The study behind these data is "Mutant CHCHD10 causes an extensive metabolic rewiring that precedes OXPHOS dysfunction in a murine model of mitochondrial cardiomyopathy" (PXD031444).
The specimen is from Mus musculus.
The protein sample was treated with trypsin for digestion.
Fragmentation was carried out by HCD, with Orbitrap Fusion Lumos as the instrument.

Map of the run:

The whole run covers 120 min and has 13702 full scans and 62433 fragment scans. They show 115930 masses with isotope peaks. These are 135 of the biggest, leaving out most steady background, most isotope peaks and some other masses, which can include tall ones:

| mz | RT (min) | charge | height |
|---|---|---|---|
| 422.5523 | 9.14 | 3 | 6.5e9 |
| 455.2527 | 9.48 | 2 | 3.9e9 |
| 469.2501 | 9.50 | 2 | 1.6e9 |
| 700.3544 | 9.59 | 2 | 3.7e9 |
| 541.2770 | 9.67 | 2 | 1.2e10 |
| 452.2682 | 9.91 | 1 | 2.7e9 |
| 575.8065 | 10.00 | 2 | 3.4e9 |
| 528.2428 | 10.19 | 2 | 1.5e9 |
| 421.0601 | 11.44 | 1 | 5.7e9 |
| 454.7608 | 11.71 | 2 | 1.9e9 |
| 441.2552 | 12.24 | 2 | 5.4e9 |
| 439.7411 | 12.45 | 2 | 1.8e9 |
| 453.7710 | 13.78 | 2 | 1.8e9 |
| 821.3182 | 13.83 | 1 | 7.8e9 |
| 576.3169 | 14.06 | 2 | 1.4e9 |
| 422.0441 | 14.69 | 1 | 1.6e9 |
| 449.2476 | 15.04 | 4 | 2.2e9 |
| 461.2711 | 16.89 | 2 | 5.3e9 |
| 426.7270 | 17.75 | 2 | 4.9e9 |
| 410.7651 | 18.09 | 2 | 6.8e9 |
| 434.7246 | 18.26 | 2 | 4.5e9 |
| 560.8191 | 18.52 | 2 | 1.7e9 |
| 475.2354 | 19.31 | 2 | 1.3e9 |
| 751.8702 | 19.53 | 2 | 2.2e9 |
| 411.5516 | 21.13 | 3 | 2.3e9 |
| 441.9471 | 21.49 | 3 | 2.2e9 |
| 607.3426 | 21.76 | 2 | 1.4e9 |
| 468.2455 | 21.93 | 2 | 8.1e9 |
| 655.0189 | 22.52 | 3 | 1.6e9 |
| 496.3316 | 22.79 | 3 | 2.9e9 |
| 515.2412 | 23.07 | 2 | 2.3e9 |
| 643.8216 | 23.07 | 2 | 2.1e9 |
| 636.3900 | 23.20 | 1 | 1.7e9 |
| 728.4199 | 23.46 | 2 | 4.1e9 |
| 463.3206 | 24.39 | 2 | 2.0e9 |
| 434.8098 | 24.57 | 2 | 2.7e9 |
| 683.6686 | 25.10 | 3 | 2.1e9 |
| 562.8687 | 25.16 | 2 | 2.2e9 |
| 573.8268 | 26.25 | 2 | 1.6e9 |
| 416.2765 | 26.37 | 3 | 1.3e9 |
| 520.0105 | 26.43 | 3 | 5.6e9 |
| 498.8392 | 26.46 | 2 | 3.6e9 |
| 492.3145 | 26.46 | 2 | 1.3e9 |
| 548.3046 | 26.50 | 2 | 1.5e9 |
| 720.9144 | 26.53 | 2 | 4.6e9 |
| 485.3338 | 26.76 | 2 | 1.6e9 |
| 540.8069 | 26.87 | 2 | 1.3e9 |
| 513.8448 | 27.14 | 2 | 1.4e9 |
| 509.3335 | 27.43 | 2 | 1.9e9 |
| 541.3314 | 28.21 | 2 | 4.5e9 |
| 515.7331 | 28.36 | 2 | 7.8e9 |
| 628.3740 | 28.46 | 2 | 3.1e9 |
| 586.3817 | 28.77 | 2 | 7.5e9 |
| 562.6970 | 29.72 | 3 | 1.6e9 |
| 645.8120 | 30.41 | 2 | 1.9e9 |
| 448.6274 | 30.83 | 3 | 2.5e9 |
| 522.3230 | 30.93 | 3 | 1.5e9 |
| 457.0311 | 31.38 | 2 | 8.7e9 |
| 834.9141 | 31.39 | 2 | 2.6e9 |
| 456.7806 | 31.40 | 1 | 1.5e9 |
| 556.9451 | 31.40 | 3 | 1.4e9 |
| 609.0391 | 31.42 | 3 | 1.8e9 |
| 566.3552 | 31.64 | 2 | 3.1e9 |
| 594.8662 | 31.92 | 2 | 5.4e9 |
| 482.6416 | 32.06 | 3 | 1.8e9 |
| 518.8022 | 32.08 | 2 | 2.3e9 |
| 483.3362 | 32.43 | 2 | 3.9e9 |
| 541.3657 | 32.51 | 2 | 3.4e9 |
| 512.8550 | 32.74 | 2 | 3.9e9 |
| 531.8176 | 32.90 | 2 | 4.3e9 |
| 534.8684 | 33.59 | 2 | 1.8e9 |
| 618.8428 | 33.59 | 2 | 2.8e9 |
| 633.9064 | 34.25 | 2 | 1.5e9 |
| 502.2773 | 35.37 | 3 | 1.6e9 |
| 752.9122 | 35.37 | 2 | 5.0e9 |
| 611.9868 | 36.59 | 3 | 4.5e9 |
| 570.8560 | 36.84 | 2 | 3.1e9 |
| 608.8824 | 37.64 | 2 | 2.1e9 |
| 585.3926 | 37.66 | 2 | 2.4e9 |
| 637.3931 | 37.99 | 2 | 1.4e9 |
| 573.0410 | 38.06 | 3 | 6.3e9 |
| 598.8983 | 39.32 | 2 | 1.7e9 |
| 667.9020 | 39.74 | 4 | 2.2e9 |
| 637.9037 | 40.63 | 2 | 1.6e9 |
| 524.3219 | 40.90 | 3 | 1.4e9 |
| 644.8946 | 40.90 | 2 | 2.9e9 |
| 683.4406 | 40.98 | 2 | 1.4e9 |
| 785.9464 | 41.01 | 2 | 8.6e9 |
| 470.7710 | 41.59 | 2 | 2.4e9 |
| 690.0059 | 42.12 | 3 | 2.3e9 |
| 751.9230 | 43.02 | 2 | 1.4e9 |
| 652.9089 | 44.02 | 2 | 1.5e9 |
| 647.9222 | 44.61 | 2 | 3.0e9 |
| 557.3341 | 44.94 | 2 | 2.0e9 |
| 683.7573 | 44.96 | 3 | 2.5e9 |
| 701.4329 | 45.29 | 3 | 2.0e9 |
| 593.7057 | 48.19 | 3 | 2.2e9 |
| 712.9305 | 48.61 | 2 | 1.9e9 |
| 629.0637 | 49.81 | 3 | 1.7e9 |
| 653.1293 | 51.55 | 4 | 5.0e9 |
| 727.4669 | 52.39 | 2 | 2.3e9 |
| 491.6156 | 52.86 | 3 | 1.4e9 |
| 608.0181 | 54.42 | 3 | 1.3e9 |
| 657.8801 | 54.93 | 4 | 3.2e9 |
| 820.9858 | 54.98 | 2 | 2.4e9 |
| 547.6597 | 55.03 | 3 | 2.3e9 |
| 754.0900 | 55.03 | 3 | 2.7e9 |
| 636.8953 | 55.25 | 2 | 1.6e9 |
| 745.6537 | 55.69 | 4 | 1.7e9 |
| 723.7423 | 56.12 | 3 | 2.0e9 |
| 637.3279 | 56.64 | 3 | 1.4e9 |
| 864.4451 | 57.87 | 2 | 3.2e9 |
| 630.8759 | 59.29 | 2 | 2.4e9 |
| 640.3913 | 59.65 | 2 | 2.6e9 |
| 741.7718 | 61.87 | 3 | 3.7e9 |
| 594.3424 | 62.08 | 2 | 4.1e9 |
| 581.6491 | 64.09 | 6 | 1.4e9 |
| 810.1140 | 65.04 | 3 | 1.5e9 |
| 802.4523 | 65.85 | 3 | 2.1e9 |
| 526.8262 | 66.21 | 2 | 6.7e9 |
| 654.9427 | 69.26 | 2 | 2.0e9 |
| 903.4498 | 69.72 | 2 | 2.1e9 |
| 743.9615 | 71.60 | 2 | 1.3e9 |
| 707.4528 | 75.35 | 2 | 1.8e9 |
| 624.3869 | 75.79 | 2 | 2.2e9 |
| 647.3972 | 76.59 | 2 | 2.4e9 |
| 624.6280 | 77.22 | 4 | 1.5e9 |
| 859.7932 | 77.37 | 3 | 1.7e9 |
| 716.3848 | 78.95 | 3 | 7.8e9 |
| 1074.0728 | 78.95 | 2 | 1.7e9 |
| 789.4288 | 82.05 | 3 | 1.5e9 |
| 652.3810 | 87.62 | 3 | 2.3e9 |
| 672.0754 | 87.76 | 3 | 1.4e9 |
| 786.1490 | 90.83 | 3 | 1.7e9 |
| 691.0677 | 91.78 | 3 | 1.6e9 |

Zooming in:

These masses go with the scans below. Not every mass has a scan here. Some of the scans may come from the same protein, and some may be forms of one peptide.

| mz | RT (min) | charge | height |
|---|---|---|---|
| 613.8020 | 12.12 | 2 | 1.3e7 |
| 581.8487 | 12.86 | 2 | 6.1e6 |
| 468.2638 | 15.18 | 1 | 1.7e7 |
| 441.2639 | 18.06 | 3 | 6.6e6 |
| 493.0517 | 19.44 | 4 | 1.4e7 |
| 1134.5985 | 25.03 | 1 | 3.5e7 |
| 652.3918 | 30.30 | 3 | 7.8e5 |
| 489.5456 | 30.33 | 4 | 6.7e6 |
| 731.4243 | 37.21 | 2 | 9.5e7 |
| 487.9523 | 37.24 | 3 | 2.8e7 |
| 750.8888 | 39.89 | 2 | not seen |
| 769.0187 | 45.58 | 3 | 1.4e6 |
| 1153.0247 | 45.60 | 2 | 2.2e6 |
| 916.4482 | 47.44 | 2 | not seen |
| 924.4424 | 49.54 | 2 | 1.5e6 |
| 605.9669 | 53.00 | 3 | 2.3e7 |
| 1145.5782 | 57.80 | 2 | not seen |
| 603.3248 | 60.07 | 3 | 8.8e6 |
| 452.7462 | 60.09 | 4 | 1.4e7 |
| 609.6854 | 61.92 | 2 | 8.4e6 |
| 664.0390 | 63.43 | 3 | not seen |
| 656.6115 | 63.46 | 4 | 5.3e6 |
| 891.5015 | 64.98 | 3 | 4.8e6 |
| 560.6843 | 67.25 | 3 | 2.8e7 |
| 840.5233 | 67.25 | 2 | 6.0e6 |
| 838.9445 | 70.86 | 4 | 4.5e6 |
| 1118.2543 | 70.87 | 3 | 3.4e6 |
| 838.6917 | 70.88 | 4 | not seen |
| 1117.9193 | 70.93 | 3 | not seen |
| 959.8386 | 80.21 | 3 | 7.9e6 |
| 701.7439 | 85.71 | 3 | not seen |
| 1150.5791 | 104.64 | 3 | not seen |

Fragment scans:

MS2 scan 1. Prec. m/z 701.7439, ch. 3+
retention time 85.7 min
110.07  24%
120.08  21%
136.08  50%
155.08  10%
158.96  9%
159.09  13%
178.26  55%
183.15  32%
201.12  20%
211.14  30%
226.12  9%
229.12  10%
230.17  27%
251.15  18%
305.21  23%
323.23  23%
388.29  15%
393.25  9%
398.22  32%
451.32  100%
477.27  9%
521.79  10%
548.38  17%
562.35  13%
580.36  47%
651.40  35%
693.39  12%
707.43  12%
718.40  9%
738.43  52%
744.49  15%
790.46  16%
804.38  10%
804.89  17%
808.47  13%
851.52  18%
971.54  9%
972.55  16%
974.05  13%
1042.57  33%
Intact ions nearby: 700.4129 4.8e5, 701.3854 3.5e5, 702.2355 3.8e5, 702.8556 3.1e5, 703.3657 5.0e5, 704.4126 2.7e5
What each peak is:
451.32 → y1+ +K[+304.2071]
580.36 → y2+ +E
651.40 → y3+ +A
738.43 → y4+ +S
851.52 → y5+ +I
251.15 → b2+ +IH
398.22 → b3+ +F
707.43 → b6+ +PLV
808.47 → b7+ +T
971.54 → b8+ +Y
1042.57 → b9+ +A
521.79 → b9++
562.35 → y2-H2O+
477.27 → b4-H2O+
790.46 → b7-H2O+
183.15 → int PL-CO
201.12 → int VT
211.14 → int PL
110.07 → immonium H
120.08 → immonium F
136.08 → immonium Y
305.21 → tag ion
Top hit: IHFPLVTYAPIISAEK[+304.2071]
Probability correct: 0.99

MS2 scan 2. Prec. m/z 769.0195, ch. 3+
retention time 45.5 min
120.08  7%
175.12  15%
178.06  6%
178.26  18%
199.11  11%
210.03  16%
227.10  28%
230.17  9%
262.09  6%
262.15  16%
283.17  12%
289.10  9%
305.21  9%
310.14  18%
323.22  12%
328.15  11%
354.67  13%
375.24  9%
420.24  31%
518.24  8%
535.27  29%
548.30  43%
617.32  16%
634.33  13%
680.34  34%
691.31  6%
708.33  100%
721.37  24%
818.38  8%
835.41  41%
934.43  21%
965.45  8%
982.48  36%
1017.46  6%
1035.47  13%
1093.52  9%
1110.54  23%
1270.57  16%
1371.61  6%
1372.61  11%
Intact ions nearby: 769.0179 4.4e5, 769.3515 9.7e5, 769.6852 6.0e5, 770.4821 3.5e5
What each peak is:
175.12 → y1+ +R
262.15 → y2+ +S
375.24 → y3+ +L
535.27 → y4+ +C[+57.0215]
634.33 → y5+ +V
721.37 → y6+ +S
835.41 → y7+ +N
982.48 → y8+ +F
1110.54 → y9+ +Q
1270.57 → y10+ +C[+57.0215]
1371.61 → y11+ +T
420.24 → b1+ +[+304.2071]-D
548.30 → b2+ +Q
708.33 → b3+ +C[+57.0215]
934.43 → b5+ +PE
1035.47 → b6+ +T
518.24 → y4-NH3+
818.38 → y7-NH3+
965.45 → y8-NH3+
1093.52 → y9-NH3+
691.31 → b3-NH3+
1017.46 → b6-H2O+
680.34 → a3+
199.11 → int PE-CO
227.10 → int PE
262.09 → int TC[+57.0215]
289.10 → int QC[+57.0215]
310.14 → int PET-H2O
328.15 → int PET
120.08 → immonium F
305.21 → tag ion
Top hit: [+304.2071]-DQC[+57.0215]PETC[+57.0215]QFNSVC[+57.0215]LSR
Probability correct: 0.99

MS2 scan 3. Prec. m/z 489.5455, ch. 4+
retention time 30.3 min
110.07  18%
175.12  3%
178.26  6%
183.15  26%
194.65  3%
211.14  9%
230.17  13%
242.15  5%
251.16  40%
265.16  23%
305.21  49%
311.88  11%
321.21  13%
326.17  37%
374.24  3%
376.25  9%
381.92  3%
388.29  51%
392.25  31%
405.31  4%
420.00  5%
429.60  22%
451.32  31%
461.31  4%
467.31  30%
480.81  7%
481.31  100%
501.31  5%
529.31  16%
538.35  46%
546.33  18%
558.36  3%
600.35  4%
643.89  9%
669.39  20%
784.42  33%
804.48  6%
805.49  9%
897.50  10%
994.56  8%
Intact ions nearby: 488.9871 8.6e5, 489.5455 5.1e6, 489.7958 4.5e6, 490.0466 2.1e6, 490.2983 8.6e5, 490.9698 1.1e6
What each peak is:
451.32 → y1+ +K[+304.2071]
538.35 → y2+ +S
669.39 → y3+ +M
784.42 → y4+ +D
897.50 → y5+ +L
994.56 → y6+ +P
392.25 → b1+ +[+304.2071]-S
529.31 → b2+ +H
265.16 → b2++
481.31 → b3++ +K[+304.2071]
321.21 → b3+++
643.89 → b6++ +PLD
429.60 → b6+++
501.31 → a2+
183.15 → int PL-CO
211.14 → int PL
326.17 → int PLD
110.07 → immonium H
305.21 → tag ion
Top hit: [+304.2071]-SHK[+304.2071]PLDMSK[+304.2071]
Probability correct: 0.99

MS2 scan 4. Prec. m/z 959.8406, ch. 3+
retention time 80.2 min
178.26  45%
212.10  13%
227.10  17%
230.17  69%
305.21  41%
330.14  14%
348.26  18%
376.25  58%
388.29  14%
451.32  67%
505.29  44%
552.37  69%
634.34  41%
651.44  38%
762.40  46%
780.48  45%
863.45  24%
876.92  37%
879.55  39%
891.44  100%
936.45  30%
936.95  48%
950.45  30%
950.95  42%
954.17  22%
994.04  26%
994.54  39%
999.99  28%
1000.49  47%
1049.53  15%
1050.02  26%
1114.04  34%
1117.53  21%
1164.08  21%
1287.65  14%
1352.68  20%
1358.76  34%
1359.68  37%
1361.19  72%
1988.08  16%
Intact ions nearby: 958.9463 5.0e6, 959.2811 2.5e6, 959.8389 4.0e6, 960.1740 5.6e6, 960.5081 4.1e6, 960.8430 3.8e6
What each peak is: -
Top hit: not identified

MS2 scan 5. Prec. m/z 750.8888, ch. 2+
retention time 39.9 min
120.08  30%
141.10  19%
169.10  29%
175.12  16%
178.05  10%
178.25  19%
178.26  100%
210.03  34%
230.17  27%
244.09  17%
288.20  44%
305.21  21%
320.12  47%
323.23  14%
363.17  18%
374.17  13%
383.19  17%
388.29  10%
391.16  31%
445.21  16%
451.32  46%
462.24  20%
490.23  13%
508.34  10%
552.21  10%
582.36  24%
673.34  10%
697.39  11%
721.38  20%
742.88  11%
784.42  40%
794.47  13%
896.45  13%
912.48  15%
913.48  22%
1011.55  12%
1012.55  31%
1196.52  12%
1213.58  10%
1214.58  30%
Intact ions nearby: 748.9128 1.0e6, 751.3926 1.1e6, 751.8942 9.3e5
What each peak is:
451.32 → y1+ +K[+304.2071]
582.36 → y2+ +M
697.39 → y3+ +D
784.42 → y4+ +S
912.48 → y5+ +Q
1011.55 → y6+ +V
320.12 → b3+ +FGD
391.16 → b4+ +A
490.23 → b5+ +V
363.17 → a4+
462.24 → a5+
244.09 → int GDA
120.08 → immonium F
305.21 → tag ion
Top hit: FGDAVVQSDMK[+304.2071]
Probability correct: 0.99

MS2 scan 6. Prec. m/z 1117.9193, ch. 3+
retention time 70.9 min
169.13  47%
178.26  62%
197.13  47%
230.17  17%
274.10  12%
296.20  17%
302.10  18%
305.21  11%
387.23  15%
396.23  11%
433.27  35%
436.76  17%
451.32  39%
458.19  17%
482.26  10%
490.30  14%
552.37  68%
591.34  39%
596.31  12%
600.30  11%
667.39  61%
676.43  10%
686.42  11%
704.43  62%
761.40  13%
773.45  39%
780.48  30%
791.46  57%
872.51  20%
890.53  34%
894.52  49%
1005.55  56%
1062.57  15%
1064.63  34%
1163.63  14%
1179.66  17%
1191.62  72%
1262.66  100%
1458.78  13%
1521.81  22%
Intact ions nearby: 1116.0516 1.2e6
What each peak is:
451.32 → y1+ +K[+304.2071]
552.37 → y2+ +T
667.39 → y3+ +D
780.48 → y4+ +L
894.52 → y5+ +N
1064.63 → y7+ +GL
1179.66 → y8+ +D
1521.81 → y12+
761.40 → y12++
433.27 → b1+ +[+304.2071]-Q
490.30 → b2+ +G
591.34 → b3+ +T
704.43 → b4+ +L
791.46 → b5+ +S
890.53 → b6+ +V
1005.55 → b7+ +D
1062.57 → b8+ +G
1191.62 → b9+ +E
1262.66 → b10+ +A
1458.78 → b12+ +PV
686.42 → b4-H2O+
773.45 → b5-H2O+
872.51 → b6-H2O+
676.43 → a4+
1163.63 → a9+
169.13 → int PV-CO
197.13 → int PV
274.10 → int GES
296.20 → int PVV
302.10 → int DGE
458.19 → int PSGTD
482.26 → int PVVGE
305.21 → tag ion
Top hit: [+304.2071]-QGTLSVDGEAPVVGESPSGTDGLNLDTK[+304.2071]
Probability correct: 0.99

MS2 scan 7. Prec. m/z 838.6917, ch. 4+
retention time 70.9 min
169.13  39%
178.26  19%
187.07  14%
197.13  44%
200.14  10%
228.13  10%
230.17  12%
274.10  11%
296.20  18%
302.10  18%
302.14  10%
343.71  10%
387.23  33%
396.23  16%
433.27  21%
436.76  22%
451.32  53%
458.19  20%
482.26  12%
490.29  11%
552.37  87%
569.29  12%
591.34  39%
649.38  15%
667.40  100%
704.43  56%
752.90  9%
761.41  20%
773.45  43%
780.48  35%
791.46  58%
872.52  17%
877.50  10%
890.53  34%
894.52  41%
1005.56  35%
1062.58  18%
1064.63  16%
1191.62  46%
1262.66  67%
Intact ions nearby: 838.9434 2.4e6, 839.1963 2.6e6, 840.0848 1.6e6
Same neutral mass as scan 6, in a different charge state and at about the same time. The peaks in common include that scan's b10+, y1+, y2+, y3+, y4+, y5+, y7+ and y12++.
What each peak is:
451.32 → y1+ +K[+304.2071]
552.37 → y2+ +T
667.40 → y3+ +D
780.48 → y4+ +L
894.52 → y5+ +N
1064.63 → y7+ +GL
761.41 → y12++
433.27 → b1+ +[+304.2071]-Q
490.29 → b2+ +G
591.34 → b3+ +T
704.43 → b4+ +L
791.46 → b5+ +S
890.53 → b6+ +V
1005.56 → b7+ +D
1062.58 → b8+ +G
1191.62 → b9+ +E
1262.66 → b10+ +A
649.38 → y3-H2O+
877.50 → y5-NH3+
752.90 → y12-NH3++
773.45 → b5-H2O+
872.52 → b6-H2O+
169.13 → int PV-CO
187.07 → int GE
197.13 → int PV
200.14 → int LN-CO
228.13 → int LN
274.10 → int GES
296.20 → int PVV
302.10 → int DGE
302.14 → int SVD
458.19 → int PSGTD
482.26 → int PVVGE
569.29 → int PVVGES
Top hit: [+304.2071]-QGTLSVDGEAPVVGESPSGTDGLNLDTK[+304.2071]
Probability correct: 0.99

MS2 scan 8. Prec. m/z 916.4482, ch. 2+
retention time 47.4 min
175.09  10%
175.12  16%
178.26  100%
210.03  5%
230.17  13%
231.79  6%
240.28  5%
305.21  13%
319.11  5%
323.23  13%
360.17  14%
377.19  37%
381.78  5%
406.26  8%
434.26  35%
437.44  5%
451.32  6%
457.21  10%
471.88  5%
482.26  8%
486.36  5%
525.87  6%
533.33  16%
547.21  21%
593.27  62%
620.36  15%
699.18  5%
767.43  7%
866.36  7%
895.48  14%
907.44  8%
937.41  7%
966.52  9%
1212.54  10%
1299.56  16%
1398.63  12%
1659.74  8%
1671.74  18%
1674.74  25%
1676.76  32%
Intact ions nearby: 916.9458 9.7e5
What each peak is:
175.12 → y1+ +R
377.19 → y2+ +W[+15.9949]
593.27 → y4+ +SE
866.36 → y7+ +TGD
937.41 → y8+ +A
1212.54 → y10+ +FQ
1299.56 → y11+ +S
1398.63 → y12+ +V
434.26 → b1+ +[+304.2071]-E
533.33 → b2+ +V
620.36 → b3+ +S
767.43 → b4+ +F
895.48 → b5+ +Q
966.52 → b6+ +A
360.17 → y2-NH3+
406.26 → a1+
907.44 → parent-H2O++
305.21 → tag ion
Top hit: [+304.2071]-EVSFQATGDSEW[+15.9949]R
Probability correct: 0.90

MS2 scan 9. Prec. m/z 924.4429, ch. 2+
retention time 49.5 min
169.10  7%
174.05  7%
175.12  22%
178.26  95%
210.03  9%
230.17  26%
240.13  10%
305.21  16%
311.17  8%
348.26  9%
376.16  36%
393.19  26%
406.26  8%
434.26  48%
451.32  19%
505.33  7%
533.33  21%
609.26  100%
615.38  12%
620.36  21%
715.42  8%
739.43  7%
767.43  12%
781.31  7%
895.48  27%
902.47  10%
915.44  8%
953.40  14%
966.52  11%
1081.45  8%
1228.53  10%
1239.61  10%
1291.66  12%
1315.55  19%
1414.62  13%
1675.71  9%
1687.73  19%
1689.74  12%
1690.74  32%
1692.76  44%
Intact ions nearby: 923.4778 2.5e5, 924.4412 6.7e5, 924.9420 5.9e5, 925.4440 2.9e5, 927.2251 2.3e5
Compared with scan 8, the neutral mass is about 15.99 Da heavier. Shared peaks include that scan's b1+, b2+, b3+, b4+, b5+, b6+ and y1+. Moved by the same mass: that scan's y2+ to 393.19, y4+ to 609.26, y8+ to 953.40, y10+ to 1228.53, y11+ to 1315.55.
What each peak is:
175.12 → y1+ +R
393.19 → y2+ +W[+31.9898]
609.26 → y4+ +SE
781.31 → y6+ +GD
953.40 → y8+ +AT
1081.45 → y9+ +Q
1228.53 → y10+ +F
1315.55 → y11+ +S
1414.62 → y12+ +V
434.26 → b1+ +[+304.2071]-E
533.33 → b2+ +V
620.36 → b3+ +S
767.43 → b4+ +F
895.48 → b5+ +Q
966.52 → b6+ +A
1239.61 → b9+ +TGD
376.16 → y2-NH3+
406.26 → a1+
505.33 → a2+
739.43 → a4+
305.21 → tag ion
Top hit: [+304.2071]-EVSFQATGDSEW[+31.9898]R
Probability correct: 0.90

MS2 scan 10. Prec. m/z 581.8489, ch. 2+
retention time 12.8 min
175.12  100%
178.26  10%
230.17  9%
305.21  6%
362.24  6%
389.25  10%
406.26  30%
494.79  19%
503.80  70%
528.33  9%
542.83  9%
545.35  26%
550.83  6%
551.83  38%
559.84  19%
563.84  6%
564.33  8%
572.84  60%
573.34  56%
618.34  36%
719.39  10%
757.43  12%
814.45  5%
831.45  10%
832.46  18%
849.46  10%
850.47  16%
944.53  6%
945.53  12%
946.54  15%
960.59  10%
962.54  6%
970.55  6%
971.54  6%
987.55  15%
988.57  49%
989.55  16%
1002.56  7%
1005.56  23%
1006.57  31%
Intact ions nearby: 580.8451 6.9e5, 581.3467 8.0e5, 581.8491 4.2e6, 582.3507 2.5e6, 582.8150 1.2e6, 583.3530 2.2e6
What each peak is:
175.12 → y1+ +R
545.35 → y4+ +TIR
757.43 → y6+ +PD
406.26 → b1+ +[+304.2071]-T
618.34 → b3+ +PD
719.39 → b4+ +T
988.57 → b6+ +IR
494.79 → b6++
528.33 → y4-NH3+
971.54 → b6-NH3+
960.59 → a6+
572.84 → parent-H2O++
573.34 → parent-NH3++
305.21 → tag ion
Top hit: [+304.2071]-TPDTIRR
Probability correct: 0.85

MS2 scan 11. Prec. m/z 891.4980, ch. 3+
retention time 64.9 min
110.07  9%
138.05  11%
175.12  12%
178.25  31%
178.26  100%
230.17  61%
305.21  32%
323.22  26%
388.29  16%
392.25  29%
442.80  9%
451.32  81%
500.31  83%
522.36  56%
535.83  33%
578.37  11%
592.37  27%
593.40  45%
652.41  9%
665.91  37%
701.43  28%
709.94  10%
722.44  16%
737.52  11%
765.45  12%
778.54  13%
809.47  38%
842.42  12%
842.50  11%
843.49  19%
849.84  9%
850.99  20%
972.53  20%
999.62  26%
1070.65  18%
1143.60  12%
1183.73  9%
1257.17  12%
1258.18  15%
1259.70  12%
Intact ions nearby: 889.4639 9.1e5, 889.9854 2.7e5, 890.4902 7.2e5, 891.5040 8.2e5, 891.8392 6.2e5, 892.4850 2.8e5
What each peak is:
451.32 → y1+ +K[+304.2071]
522.36 → y2+ +A
593.40 → y3+ +A
722.44 → y4+ +E
809.47 → y5+ +S
972.53 → y6+ +Y
1143.60 → y8+ +GN
737.52 → b1+ +[+304.2071]-K[+304.2071]
442.80 → b2++ +F
999.62 → b3+ +N[+0.9840]
500.31 → b3++
1070.65 → b4+ +A
535.83 → b4++
1183.73 → b5+ +L
592.37 → b5++
665.91 → b6++ +F
701.43 → b7++ +A
765.45 → b8++ +Q
850.99 → b10++ +GN
305.21 → tag ion
Top hit: [+304.2071]-K[+304.2071]FN[+0.9840]ALFAQGNYSEAAK[+304.2071]
Probability correct: 0.99

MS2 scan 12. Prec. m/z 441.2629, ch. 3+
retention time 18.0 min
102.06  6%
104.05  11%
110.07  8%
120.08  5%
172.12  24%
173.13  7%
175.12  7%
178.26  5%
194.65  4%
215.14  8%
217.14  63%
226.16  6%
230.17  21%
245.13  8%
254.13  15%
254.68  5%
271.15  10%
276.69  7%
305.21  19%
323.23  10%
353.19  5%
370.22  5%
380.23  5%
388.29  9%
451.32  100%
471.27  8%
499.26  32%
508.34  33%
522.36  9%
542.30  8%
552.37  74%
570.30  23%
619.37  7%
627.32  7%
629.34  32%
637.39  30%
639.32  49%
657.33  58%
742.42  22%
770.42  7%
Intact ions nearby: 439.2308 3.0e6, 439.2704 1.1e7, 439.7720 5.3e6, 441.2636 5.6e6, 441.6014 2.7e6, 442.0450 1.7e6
What each peak is:
451.32 → y1+ +K[+304.2071]
226.16 → y1++
552.37 → y2+ +T
276.69 → y2++
271.15 → b2+ +NR
370.22 → b3+ +V
499.26 → b4+ +E
570.30 → b5+ +A
657.33 → b6+ +S
770.42 → b7+ +I
254.13 → b2-NH3+
353.19 → b3-NH3+
639.32 → b6-H2O+
471.27 → a4+
542.30 → a5+
629.34 → a6+
742.42 → a7+
215.14 → int IT
102.06 → immonium E
305.21 → tag ion
Top hit: NRVEASITK[+304.2071]
Probability correct: 0.99

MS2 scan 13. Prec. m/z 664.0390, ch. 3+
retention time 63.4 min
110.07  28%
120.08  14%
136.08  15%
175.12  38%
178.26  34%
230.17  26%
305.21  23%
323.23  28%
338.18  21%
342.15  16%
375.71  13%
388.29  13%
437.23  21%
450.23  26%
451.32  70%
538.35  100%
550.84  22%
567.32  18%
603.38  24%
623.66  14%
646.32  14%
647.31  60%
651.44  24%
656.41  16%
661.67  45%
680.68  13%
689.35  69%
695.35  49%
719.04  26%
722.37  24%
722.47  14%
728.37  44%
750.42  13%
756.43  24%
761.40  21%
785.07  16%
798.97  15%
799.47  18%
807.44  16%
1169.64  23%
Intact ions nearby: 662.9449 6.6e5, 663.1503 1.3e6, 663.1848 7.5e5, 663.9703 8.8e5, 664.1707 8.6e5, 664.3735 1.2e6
What each peak is:
451.32 → y1+ +K[+304.2071]
538.35 → y2+ +S
756.43 → y4+ +SM
603.38 → b3+ +[+304.2071]-NLA
750.42 → b4+ +M[+15.9949]
807.44 → b5+ +G
305.21 → tag ion
Top hit: [+304.2071]-NLAM[+15.9949]GVNLTSMSK[+304.2071]
Probability correct: 0.99

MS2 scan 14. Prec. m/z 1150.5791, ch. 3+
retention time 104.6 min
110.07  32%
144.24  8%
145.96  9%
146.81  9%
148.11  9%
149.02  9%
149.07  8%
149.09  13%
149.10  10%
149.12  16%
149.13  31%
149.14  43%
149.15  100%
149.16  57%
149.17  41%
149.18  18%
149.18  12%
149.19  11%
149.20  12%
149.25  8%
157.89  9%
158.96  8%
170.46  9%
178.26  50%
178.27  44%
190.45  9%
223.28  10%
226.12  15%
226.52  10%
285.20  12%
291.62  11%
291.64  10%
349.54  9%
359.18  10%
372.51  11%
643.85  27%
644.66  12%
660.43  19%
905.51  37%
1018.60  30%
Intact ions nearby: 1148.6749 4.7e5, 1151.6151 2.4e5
What each peak is:
660.43 → b3+ +[+304.2071]-LLE
905.51 → b5+ +MN
1018.60 → b6+ +L
643.85 → b8++ +MH
110.07 → immonium H
Top hit: [+304.2071]-LLEMNLMHAPQVADAILGNQM[+15.9949]FTHYDR selected as M+1
Probability correct: 0.40
Other contenders: [+304.2071]-LLEMNLMHAPQVADAILGNQMFTH[+15.9949]YDR selected as M+1 0.05
The peaks do not settle the modification site.

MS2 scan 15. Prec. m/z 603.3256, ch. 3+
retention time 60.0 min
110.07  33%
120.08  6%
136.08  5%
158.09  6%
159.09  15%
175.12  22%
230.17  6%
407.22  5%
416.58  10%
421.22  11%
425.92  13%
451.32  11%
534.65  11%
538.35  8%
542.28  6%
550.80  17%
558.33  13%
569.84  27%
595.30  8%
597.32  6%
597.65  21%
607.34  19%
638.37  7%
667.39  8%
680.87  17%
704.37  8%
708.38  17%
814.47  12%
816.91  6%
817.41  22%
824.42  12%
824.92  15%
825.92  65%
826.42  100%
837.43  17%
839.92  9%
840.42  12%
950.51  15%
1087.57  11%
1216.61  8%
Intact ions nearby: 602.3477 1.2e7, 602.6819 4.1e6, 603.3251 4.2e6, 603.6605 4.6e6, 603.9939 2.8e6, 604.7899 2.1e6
What each peak is:
175.12 → y1+ +R
595.30 → y4+ +FWS
708.38 → y5+ +L
837.43 → y6+ +E
950.51 → y7+ +L
1087.57 → y8+ +H
1216.61 → y9+ +E
550.80 → b6++
607.34 → b7++ +L
680.87 → b8++ +F
158.09 → y1-NH3+
704.37 → b3-NH3+
421.22 → b4-NH3++
542.28 → b6-NH3++
597.32 → parent-H2O+++
597.65 → parent-NH3+++
110.07 → immonium H
120.08 → immonium F
159.09 → immonium W
Top hit: [+304.2071]-MREHLELFWSR
Probability correct: 0.99

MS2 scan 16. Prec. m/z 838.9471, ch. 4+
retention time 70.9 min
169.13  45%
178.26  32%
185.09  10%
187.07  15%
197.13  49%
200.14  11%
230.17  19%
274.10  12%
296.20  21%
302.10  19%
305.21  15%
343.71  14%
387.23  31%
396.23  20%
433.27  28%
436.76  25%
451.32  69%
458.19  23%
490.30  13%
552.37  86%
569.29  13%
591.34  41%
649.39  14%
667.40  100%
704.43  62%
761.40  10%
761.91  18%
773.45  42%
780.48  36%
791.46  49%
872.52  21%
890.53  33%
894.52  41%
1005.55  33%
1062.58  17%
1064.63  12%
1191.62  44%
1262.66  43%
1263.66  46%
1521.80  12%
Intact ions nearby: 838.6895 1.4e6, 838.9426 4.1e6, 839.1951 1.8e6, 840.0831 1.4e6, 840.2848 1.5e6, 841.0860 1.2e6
What each peak is:
451.32 → y1+ +K[+304.2071]
552.37 → y2+ +T
667.40 → y3+ +D
780.48 → y4+ +L
894.52 → y5+ +N
1064.63 → y7+ +GL
1521.80 → y12+
761.40 → y12++
433.27 → b1+ +[+304.2071]-Q
490.30 → b2+ +G
591.34 → b3+ +T
704.43 → b4+ +L
791.46 → b5+ +S
890.53 → b6+ +V
1005.55 → b7+ +D
1062.58 → b8+ +G
1191.62 → b9+ +E
1262.66 → b10+ +A
649.39 → y3-H2O+
773.45 → b5-H2O+
872.52 → b6-H2O+
169.13 → int PV-CO
185.09 → int SP
187.07 → int GE
197.13 → int PV
274.10 → int GES
296.20 → int PVV
302.10 → int DGE
458.19 → int PSGTD
569.29 → int PVVGES
305.21 → tag ion
761.91 → y12++ isotope
1263.66 → b10+ isotope
Top hit: [+304.2071]-QGTLSVDGEAPVVGESPSGTDGLNLDTK[+304.2071] selected as M+1
Probability correct: 0.99

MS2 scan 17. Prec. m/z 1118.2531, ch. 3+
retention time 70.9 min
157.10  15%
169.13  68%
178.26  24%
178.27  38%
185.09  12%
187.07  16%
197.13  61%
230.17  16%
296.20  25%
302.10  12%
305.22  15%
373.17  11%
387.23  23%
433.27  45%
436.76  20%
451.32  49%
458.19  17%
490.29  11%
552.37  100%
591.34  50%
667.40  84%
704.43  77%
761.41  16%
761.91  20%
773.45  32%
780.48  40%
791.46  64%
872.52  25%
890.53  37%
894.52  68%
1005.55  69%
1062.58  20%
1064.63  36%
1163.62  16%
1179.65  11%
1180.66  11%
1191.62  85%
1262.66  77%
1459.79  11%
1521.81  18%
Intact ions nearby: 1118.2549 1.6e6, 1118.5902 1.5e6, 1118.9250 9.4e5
What each peak is:
451.32 → y1+ +K[+304.2071]
552.37 → y2+ +T
667.40 → y3+ +D
780.48 → y4+ +L
894.52 → y5+ +N
1064.63 → y7+ +GL
1179.65 → y8+ +D
1521.81 → y12+
761.41 → y12++
433.27 → b1+ +[+304.2071]-Q
490.29 → b2+ +G
591.34 → b3+ +T
704.43 → b4+ +L
791.46 → b5+ +S
890.53 → b6+ +V
1005.55 → b7+ +D
1062.58 → b8+ +G
1191.62 → b9+ +E
1262.66 → b10+ +A
773.45 → b5-H2O+
872.52 → b6-H2O+
1163.62 → a9+
157.10 → int VG
169.13 → int PV-CO
185.09 → int SP
187.07 → int GE
197.13 → int PV
296.20 → int PVV
302.10 → int DGE
373.17 → int VGES
458.19 → int PSGTD
305.22 → tag ion
761.91 → y12++ isotope
1180.66 → y8+ isotope
Top hit: [+304.2071]-QGTLSVDGEAPVVGESPSGTDGLNLDTK[+304.2071] selected as M+1
Probability correct: 0.99

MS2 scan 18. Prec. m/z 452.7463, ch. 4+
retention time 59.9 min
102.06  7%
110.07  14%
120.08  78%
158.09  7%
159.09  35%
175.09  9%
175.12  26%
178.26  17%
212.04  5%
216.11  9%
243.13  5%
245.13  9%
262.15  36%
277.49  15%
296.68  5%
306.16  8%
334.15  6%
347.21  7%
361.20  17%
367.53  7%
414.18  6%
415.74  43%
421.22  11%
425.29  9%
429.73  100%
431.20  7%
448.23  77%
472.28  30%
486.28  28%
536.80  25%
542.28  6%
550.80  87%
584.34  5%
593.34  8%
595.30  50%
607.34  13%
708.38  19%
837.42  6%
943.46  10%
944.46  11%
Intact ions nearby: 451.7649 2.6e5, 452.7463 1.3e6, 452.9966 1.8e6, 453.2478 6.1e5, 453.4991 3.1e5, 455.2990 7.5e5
Same neutral mass as scan 15, in a different charge state and at about the same time. Recurring here: that scan's b6++, b7++, y1+, y4+, y5+ and y6+.
What each peak is:
175.12 → y1+ +R
262.15 → y2+ +S
448.23 → y3+ +W
595.30 → y4+ +F
708.38 → y5+ +L
837.42 → y6+ +E
296.68 → b2++ +[+304.2071]-MR
361.20 → b3++ +E
429.73 → b4++ +H
486.28 → b5++ +L
550.80 → b6++ +E
367.53 → b6+++
607.34 → b7++ +L
158.09 → y1-NH3+
245.13 → y2-NH3+
431.20 → y3-NH3+
216.11 → y3-NH3++
421.22 → b4-NH3++
542.28 → b6-NH3++
243.13 → int LE
306.16 → int FW-CO
334.15 → int FW
102.06 → immonium E
110.07 → immonium H
120.08 → immonium F
159.09 → immonium W
Top hit: [+304.2071]-MREHLELFWSR
Probability correct: 0.99

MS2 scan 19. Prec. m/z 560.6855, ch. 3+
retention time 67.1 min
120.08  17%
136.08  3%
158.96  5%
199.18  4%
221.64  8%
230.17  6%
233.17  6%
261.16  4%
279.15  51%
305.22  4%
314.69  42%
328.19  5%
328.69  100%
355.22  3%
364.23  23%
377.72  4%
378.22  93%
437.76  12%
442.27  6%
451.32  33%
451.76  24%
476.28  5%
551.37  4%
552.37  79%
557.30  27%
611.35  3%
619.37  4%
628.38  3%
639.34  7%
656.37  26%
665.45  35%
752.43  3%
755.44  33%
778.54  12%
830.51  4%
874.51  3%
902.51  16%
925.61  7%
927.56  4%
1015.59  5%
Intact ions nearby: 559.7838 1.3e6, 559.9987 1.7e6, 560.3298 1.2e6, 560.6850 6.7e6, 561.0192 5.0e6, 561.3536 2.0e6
What each peak is:
451.32 → y1+ +K[+304.2071]
552.37 → y2+ +T
665.45 → y3+ +I
778.54 → y4+ +L
925.61 → y5+ +F
442.27 → b1+ +[+304.2071]-H
221.64 → b1++
557.30 → b2+ +D
279.15 → b2++
656.37 → b3+ +V
328.69 → b3++
755.44 → b4+ +V
378.22 → b4++
902.51 → b5+ +F
451.76 → b5++
1015.59 → b6+ +L
628.38 → a3+
874.51 → a5+
233.17 → int FL-CO
261.16 → int FL
120.08 → immonium F
305.22 → tag ion
Top hit: [+304.2071]-HDVVFLITK[+304.2071]
Probability correct: 0.99

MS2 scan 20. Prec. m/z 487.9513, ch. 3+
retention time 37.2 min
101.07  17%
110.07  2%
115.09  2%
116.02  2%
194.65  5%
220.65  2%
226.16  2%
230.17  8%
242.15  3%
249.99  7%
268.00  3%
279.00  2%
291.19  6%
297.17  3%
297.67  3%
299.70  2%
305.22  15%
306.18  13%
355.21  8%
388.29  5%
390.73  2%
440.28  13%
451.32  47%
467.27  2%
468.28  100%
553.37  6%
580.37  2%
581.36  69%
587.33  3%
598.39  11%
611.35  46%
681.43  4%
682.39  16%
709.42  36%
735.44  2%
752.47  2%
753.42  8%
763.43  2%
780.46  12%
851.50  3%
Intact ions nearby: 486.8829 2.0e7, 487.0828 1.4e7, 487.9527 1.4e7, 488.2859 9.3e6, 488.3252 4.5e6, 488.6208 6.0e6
What each peak is:
451.32 → y1+ +K[+304.2071]
226.16 → y1++
611.35 → y2+ +C[+57.0215]
306.18 → y2++
682.39 → y3+ +A
753.42 → y4+ +A
468.28 → b1+ +[+304.2071]-Y
581.36 → b2+ +I
709.42 → b3+ +Q
780.46 → b4+ +A
851.50 → b5+ +A
297.67 → y2-NH3++
763.43 → b4-NH3+
440.28 → a1+
553.37 → a2+
681.43 → a3+
752.47 → a4+
242.15 → int IQ
101.07 → immonium Q
305.22 → tag ion
Top hit: [+304.2071]-YIQAAC[+57.0215]K[+304.2071]
Probability correct: 0.99

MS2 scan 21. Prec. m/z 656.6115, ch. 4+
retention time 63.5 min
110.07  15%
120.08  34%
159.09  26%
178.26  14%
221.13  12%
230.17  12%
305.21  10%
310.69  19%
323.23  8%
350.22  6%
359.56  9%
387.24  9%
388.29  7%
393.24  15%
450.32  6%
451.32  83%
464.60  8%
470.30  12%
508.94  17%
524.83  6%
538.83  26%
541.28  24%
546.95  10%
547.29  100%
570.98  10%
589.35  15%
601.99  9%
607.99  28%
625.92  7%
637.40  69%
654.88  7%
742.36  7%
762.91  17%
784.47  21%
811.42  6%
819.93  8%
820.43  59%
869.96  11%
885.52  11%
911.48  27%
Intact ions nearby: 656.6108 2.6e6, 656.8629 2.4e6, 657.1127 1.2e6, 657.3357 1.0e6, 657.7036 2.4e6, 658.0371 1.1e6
What each peak is:
451.32 → y1+ +K[+304.2071]
637.40 → y2+ +W
784.47 → y3+ +F
885.52 → y4+ +T
470.30 → b3++ +[+304.2071]-MK[+304.2071]A
538.83 → b4++ +H
359.56 → b4+++
589.35 → b5++ +T
393.24 → b5+++
654.88 → b6++ +M
762.91 → b8++ +TD
508.94 → b8+++
820.43 → b9++ +D
547.29 → b9+++
869.96 → b10++ +V
310.69 → y2-NH3++
811.42 → b9-H2O++
911.48 → b11-H2O++
110.07 → immonium H
120.08 → immonium F
159.09 → immonium W
305.21 → tag ion
Top hit: [+304.2071]-MK[+304.2071]AHTMTDDVTFWK[+304.2071]
Probability correct: 0.99

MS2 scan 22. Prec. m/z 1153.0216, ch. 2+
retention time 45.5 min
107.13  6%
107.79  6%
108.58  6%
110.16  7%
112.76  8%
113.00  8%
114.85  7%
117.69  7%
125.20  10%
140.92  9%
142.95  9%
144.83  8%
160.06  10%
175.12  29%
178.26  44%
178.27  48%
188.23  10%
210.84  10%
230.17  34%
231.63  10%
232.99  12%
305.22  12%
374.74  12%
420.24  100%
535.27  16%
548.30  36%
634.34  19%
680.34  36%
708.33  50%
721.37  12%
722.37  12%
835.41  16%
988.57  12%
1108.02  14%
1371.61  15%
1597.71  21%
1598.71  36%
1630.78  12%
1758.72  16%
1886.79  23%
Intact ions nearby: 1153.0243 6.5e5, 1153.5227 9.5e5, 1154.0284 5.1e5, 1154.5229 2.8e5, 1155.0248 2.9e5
The same neutral mass as scan 2, at another charge and at about the same time. Recurring here: scan 2's b2+, b3+, y1+, y4+, y5+, y6+, y7+ and y11+.
What each peak is:
175.12 → y1+ +R
535.27 → y4+ +C[+57.0215]LS
634.34 → y5+ +V
721.37 → y6+ +S
835.41 → y7+ +N
1371.61 → y11+
1597.71 → y13+ +PE
420.24 → b1+ +[+304.2071]-D
548.30 → b2+ +Q
708.33 → b3+ +C[+57.0215]
680.34 → a3+
305.22 → tag ion
1598.71 → y13+ isotope
Top hit: [+304.2071]-DQC[+57.0215]PETC[+57.0215]QFNSVC[+57.0215]LSR
Probability correct: 0.99

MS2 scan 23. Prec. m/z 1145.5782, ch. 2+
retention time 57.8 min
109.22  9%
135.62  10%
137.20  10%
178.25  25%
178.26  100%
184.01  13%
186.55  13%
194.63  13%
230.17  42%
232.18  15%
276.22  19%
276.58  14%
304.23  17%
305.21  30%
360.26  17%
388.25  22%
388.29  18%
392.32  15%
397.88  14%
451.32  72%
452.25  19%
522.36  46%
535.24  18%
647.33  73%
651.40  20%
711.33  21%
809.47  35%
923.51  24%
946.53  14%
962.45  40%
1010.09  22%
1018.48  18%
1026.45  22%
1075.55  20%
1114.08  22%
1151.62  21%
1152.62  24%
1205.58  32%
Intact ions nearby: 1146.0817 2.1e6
What each peak is:
451.32 → y1+ +K[+304.2071]
522.36 → y2+ +A
651.40 → y3+ +E
809.47 → y5+ +GT
923.51 → y6+ +N
1151.62 → y8+ +EV
452.25 → b1+ +[+304.2071]-M[+15.9949]
711.33 → b4+ +SGD
1026.45 → b6+ +WE
647.33 → b4-CH4SO+
962.45 → b6-CH4SO+
305.21 → tag ion
1152.62 → y8+ isotope
Top hit: [+304.2071]-M[+15.9949]SGDWELEVNGTEAK[+304.2071]
Probability correct: 0.99

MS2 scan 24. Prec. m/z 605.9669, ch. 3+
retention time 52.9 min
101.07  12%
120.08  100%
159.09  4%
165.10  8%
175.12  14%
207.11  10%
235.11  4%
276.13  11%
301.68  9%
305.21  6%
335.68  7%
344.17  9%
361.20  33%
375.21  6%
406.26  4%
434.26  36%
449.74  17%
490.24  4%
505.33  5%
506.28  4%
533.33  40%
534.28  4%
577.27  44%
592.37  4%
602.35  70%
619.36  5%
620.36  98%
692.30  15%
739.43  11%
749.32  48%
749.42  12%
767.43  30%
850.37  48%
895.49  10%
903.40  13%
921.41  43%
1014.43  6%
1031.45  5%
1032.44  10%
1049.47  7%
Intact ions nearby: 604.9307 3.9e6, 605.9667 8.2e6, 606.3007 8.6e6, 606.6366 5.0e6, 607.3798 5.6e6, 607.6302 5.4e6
Against scan 8, the neutral mass is about 16.00 Da lighter. Recurring here: scan 8's b1+, b2+, b3+, b4+, b5+ and y1+. Moved by the same mass: scan 8's y2+ to 361.20, y4+ to 577.27, y7+ to 850.37, y8+ to 921.41.
What each peak is:
175.12 → y1+ +R
361.20 → y2+ +W
490.24 → y3+ +E
577.27 → y4+ +S
692.30 → y5+ +D
749.32 → y6+ +G
850.37 → y7+ +T
921.41 → y8+ +A
1049.47 → y9+ +Q
434.26 → b1+ +[+304.2071]-E
533.33 → b2+ +V
620.36 → b3+ +S
767.43 → b4+ +F
895.49 → b5+ +Q
344.17 → y2-NH3+
903.40 → y8-H2O+
1031.45 → y9-H2O+
1032.44 → y9-NH3+
602.35 → b3-H2O+
749.42 → b4-H2O+
406.26 → a1+
505.33 → a2+
739.43 → a4+
207.11 → int SF-CO
235.11 → int SF
276.13 → int FQ
101.07 → immonium Q
120.08 → immonium F
159.09 → immonium W
305.21 → tag ion
Top hit: [+304.2071]-EVSFQATGDSEWR
Probability correct: 0.99

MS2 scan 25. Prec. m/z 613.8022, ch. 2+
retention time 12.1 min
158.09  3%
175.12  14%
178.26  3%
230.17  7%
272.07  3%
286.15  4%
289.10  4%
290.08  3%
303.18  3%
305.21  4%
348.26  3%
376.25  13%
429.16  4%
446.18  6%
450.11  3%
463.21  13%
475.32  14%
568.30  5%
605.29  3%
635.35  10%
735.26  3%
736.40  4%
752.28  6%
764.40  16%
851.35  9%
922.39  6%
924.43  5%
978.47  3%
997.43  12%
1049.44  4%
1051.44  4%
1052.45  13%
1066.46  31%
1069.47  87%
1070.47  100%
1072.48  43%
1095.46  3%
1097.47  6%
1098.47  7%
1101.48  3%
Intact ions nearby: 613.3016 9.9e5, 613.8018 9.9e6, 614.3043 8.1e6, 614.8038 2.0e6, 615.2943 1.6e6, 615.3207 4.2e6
What each peak is:
175.12 → y1+ +R
303.18 → y2+ +Q
463.21 → y3+ +C[+57.0215]
752.28 → y5+ +C[+57.0215]E
851.35 → y6+ +V
376.25 → b1+ +[+304.2071]-A
475.32 → b2+ +V
635.35 → b3+ +C[+57.0215]
764.40 → b4+ +E
924.43 → b5+ +C[+57.0215]
158.09 → y1-NH3+
286.15 → y2-NH3+
446.18 → y3-NH3+
735.26 → y5-NH3+
348.26 → a1+
736.40 → a4+
605.29 → parent-NH3++
450.11 → int C[+57.0215]EC[+57.0215]
305.21 → tag ion
Top hit: [+304.2071]-AVC[+57.0215]EC[+57.0215]QR
Probability correct: 0.99

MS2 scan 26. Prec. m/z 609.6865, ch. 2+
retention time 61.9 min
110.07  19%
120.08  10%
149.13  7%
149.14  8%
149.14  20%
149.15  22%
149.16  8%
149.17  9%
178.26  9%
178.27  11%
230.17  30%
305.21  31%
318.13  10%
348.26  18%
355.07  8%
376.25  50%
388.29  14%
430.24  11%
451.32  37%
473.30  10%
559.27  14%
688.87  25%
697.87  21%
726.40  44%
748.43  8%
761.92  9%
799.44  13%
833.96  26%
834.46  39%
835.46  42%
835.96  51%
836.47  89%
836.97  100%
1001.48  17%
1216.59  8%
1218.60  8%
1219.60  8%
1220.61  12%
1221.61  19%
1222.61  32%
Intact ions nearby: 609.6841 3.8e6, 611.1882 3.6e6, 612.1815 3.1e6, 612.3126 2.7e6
What each peak is: -
Top hit: no reliable match

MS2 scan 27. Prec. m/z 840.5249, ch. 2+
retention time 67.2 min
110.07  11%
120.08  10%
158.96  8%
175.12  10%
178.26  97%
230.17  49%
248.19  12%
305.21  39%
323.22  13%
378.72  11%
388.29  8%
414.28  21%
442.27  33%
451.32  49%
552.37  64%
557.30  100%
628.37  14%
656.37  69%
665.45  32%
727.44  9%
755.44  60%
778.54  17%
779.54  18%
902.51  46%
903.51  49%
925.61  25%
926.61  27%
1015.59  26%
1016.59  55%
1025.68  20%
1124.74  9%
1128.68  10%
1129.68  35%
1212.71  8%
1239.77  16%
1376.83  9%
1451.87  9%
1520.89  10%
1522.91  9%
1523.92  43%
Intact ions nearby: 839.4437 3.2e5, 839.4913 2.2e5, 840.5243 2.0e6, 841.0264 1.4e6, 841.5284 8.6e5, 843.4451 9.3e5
The same neutral mass as scan 19, at another charge and at about the same time. Recurring here: that scan's b4+, b5+, b6+, y1+, y2+, y3+, y4+ and y5+.
What each peak is:
451.32 → y1+ +K[+304.2071]
552.37 → y2+ +T
665.45 → y3+ +I
778.54 → y4+ +L
925.61 → y5+ +F
442.27 → b1+ +[+304.2071]-H
557.30 → b2+ +D
656.37 → b3+ +V
755.44 → b4+ +V
902.51 → b5+ +F
1015.59 → b6+ +L
1128.68 → b7+ +I
414.28 → a1+
628.37 → a3+
727.44 → a4+
110.07 → immonium H
120.08 → immonium F
305.21 → tag ion
903.51 → b5+ isotope
926.61 → y5+ isotope
Top hit: [+304.2071]-HDVVFLITK[+304.2071]
Probability correct: 0.99

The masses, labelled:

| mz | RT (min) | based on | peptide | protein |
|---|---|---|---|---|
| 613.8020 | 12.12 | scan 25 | [+304.2071]-AVC[+57.0215]EC[+57.0215]QR | Agrn |
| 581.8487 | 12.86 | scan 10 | [+304.2071]-TPDTIRR | Cltc |
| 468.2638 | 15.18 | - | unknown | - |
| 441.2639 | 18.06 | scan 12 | NRVEASITK[+304.2071] | C4b (or a close relative) |
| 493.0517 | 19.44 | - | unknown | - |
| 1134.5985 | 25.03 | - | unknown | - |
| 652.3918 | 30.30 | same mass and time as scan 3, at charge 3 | [+304.2071]-SHK[+304.2071]PLDMSK[+304.2071] | C4b (or a close relative) |
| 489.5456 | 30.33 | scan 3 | [+304.2071]-SHK[+304.2071]PLDMSK[+304.2071] | C4b (or a close relative) |
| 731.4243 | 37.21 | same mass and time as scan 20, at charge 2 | [+304.2071]-YIQAAC[+57.0215]K[+304.2071] | Cltc |
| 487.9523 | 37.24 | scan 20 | [+304.2071]-YIQAAC[+57.0215]K[+304.2071] | Cltc |
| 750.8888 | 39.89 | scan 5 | FGDAVVQSDMK[+304.2071] | Hspa1b (or a close relative) |
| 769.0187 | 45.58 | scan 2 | [+304.2071]-DQC[+57.0215]PETC[+57.0215]QFNSVC[+57.0215]LSR | Agrn |
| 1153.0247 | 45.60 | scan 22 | [+304.2071]-DQC[+57.0215]PETC[+57.0215]QFNSVC[+57.0215]LSR | Agrn |
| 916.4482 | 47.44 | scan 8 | [+304.2071]-EVSFQATGDSEW[+15.9949]R | C1qbp |
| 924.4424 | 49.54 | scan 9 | [+304.2071]-EVSFQATGDSEW[+31.9898]R | C1qbp |
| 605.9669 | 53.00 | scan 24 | [+304.2071]-EVSFQATGDSEWR | C1qbp |
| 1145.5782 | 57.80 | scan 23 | [+304.2071]-M[+15.9949]SGDWELEVNGTEAK[+304.2071] | C1qbp |
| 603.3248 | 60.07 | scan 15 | [+304.2071]-MREHLELFWSR | Cltc |
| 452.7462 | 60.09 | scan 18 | [+304.2071]-MREHLELFWSR | Cltc |
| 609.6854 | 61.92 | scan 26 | unknown | - |
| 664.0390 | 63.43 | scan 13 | [+304.2071]-NLAM[+15.9949]GVNLTSMSK[+304.2071] | Pcna |
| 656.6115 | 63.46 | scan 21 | [+304.2071]-MK[+304.2071]AHTMTDDVTFWK[+304.2071] | Cltc |
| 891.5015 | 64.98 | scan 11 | [+304.2071]-K[+304.2071]FN[+0.9840]ALFAQGNYSEAAK[+304.2071] | Cltc |
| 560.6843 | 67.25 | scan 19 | [+304.2071]-HDVVFLITK[+304.2071] | Cltc |
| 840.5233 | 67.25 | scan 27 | [+304.2071]-HDVVFLITK[+304.2071] | Cltc |
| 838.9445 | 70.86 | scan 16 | [+304.2071]-QGTLSVDGEAPVVGESPSGTDGLNLDTK[+304.2071] selected as M+1 | Agrn |
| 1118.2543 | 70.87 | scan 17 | [+304.2071]-QGTLSVDGEAPVVGESPSGTDGLNLDTK[+304.2071] selected as M+1 | Agrn |
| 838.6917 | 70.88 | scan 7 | [+304.2071]-QGTLSVDGEAPVVGESPSGTDGLNLDTK[+304.2071] | Agrn |
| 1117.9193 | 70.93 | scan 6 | [+304.2071]-QGTLSVDGEAPVVGESPSGTDGLNLDTK[+304.2071] | Agrn |
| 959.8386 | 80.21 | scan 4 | unknown | - |
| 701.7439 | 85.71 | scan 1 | IHFPLVTYAPIISAEK[+304.2071] | Tuba8 |
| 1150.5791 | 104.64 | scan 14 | [+304.2071]-LLEMNLMHAPQVADAILGNQM[+15.9949]FTHYDR selected as M+1 (only a guess) | Cltc, if the peptide is right |

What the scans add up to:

- Scans 2, 6, 7, 16, 17, 22 and 25: 3 peptides of Agrin (Agrn, A2ASQ1). These scans cover residues 288-303, 381-387 and 1347-1374 of its 1950 residues.
- Scans 3 and 12: 2 peptides of Complement C4-B (C4b, P01029). These scans cover residues 613-621 and 1162-1170 of its 1738 residues. Each could also come from a close relative.
- Scans 8, 9, 23 and 24: 2 peptides of Complement component 1 Q subcomponent-binding protein, mitochondrial (C1qbp, O35658). These scans cover residues 102-116 and 204-216 of its 278 residues.
- Scans 10, 11, 15, 18, 19, 20, 21 and 27: 6 peptides of Clathrin heavy chain 1 (Cltc, Q68FD5). These scans cover residues 99-112, 270-278, 367-382, 394-400, 731-737 and 1332-1342 of its 1675 residues. Scan 14 may belong here too.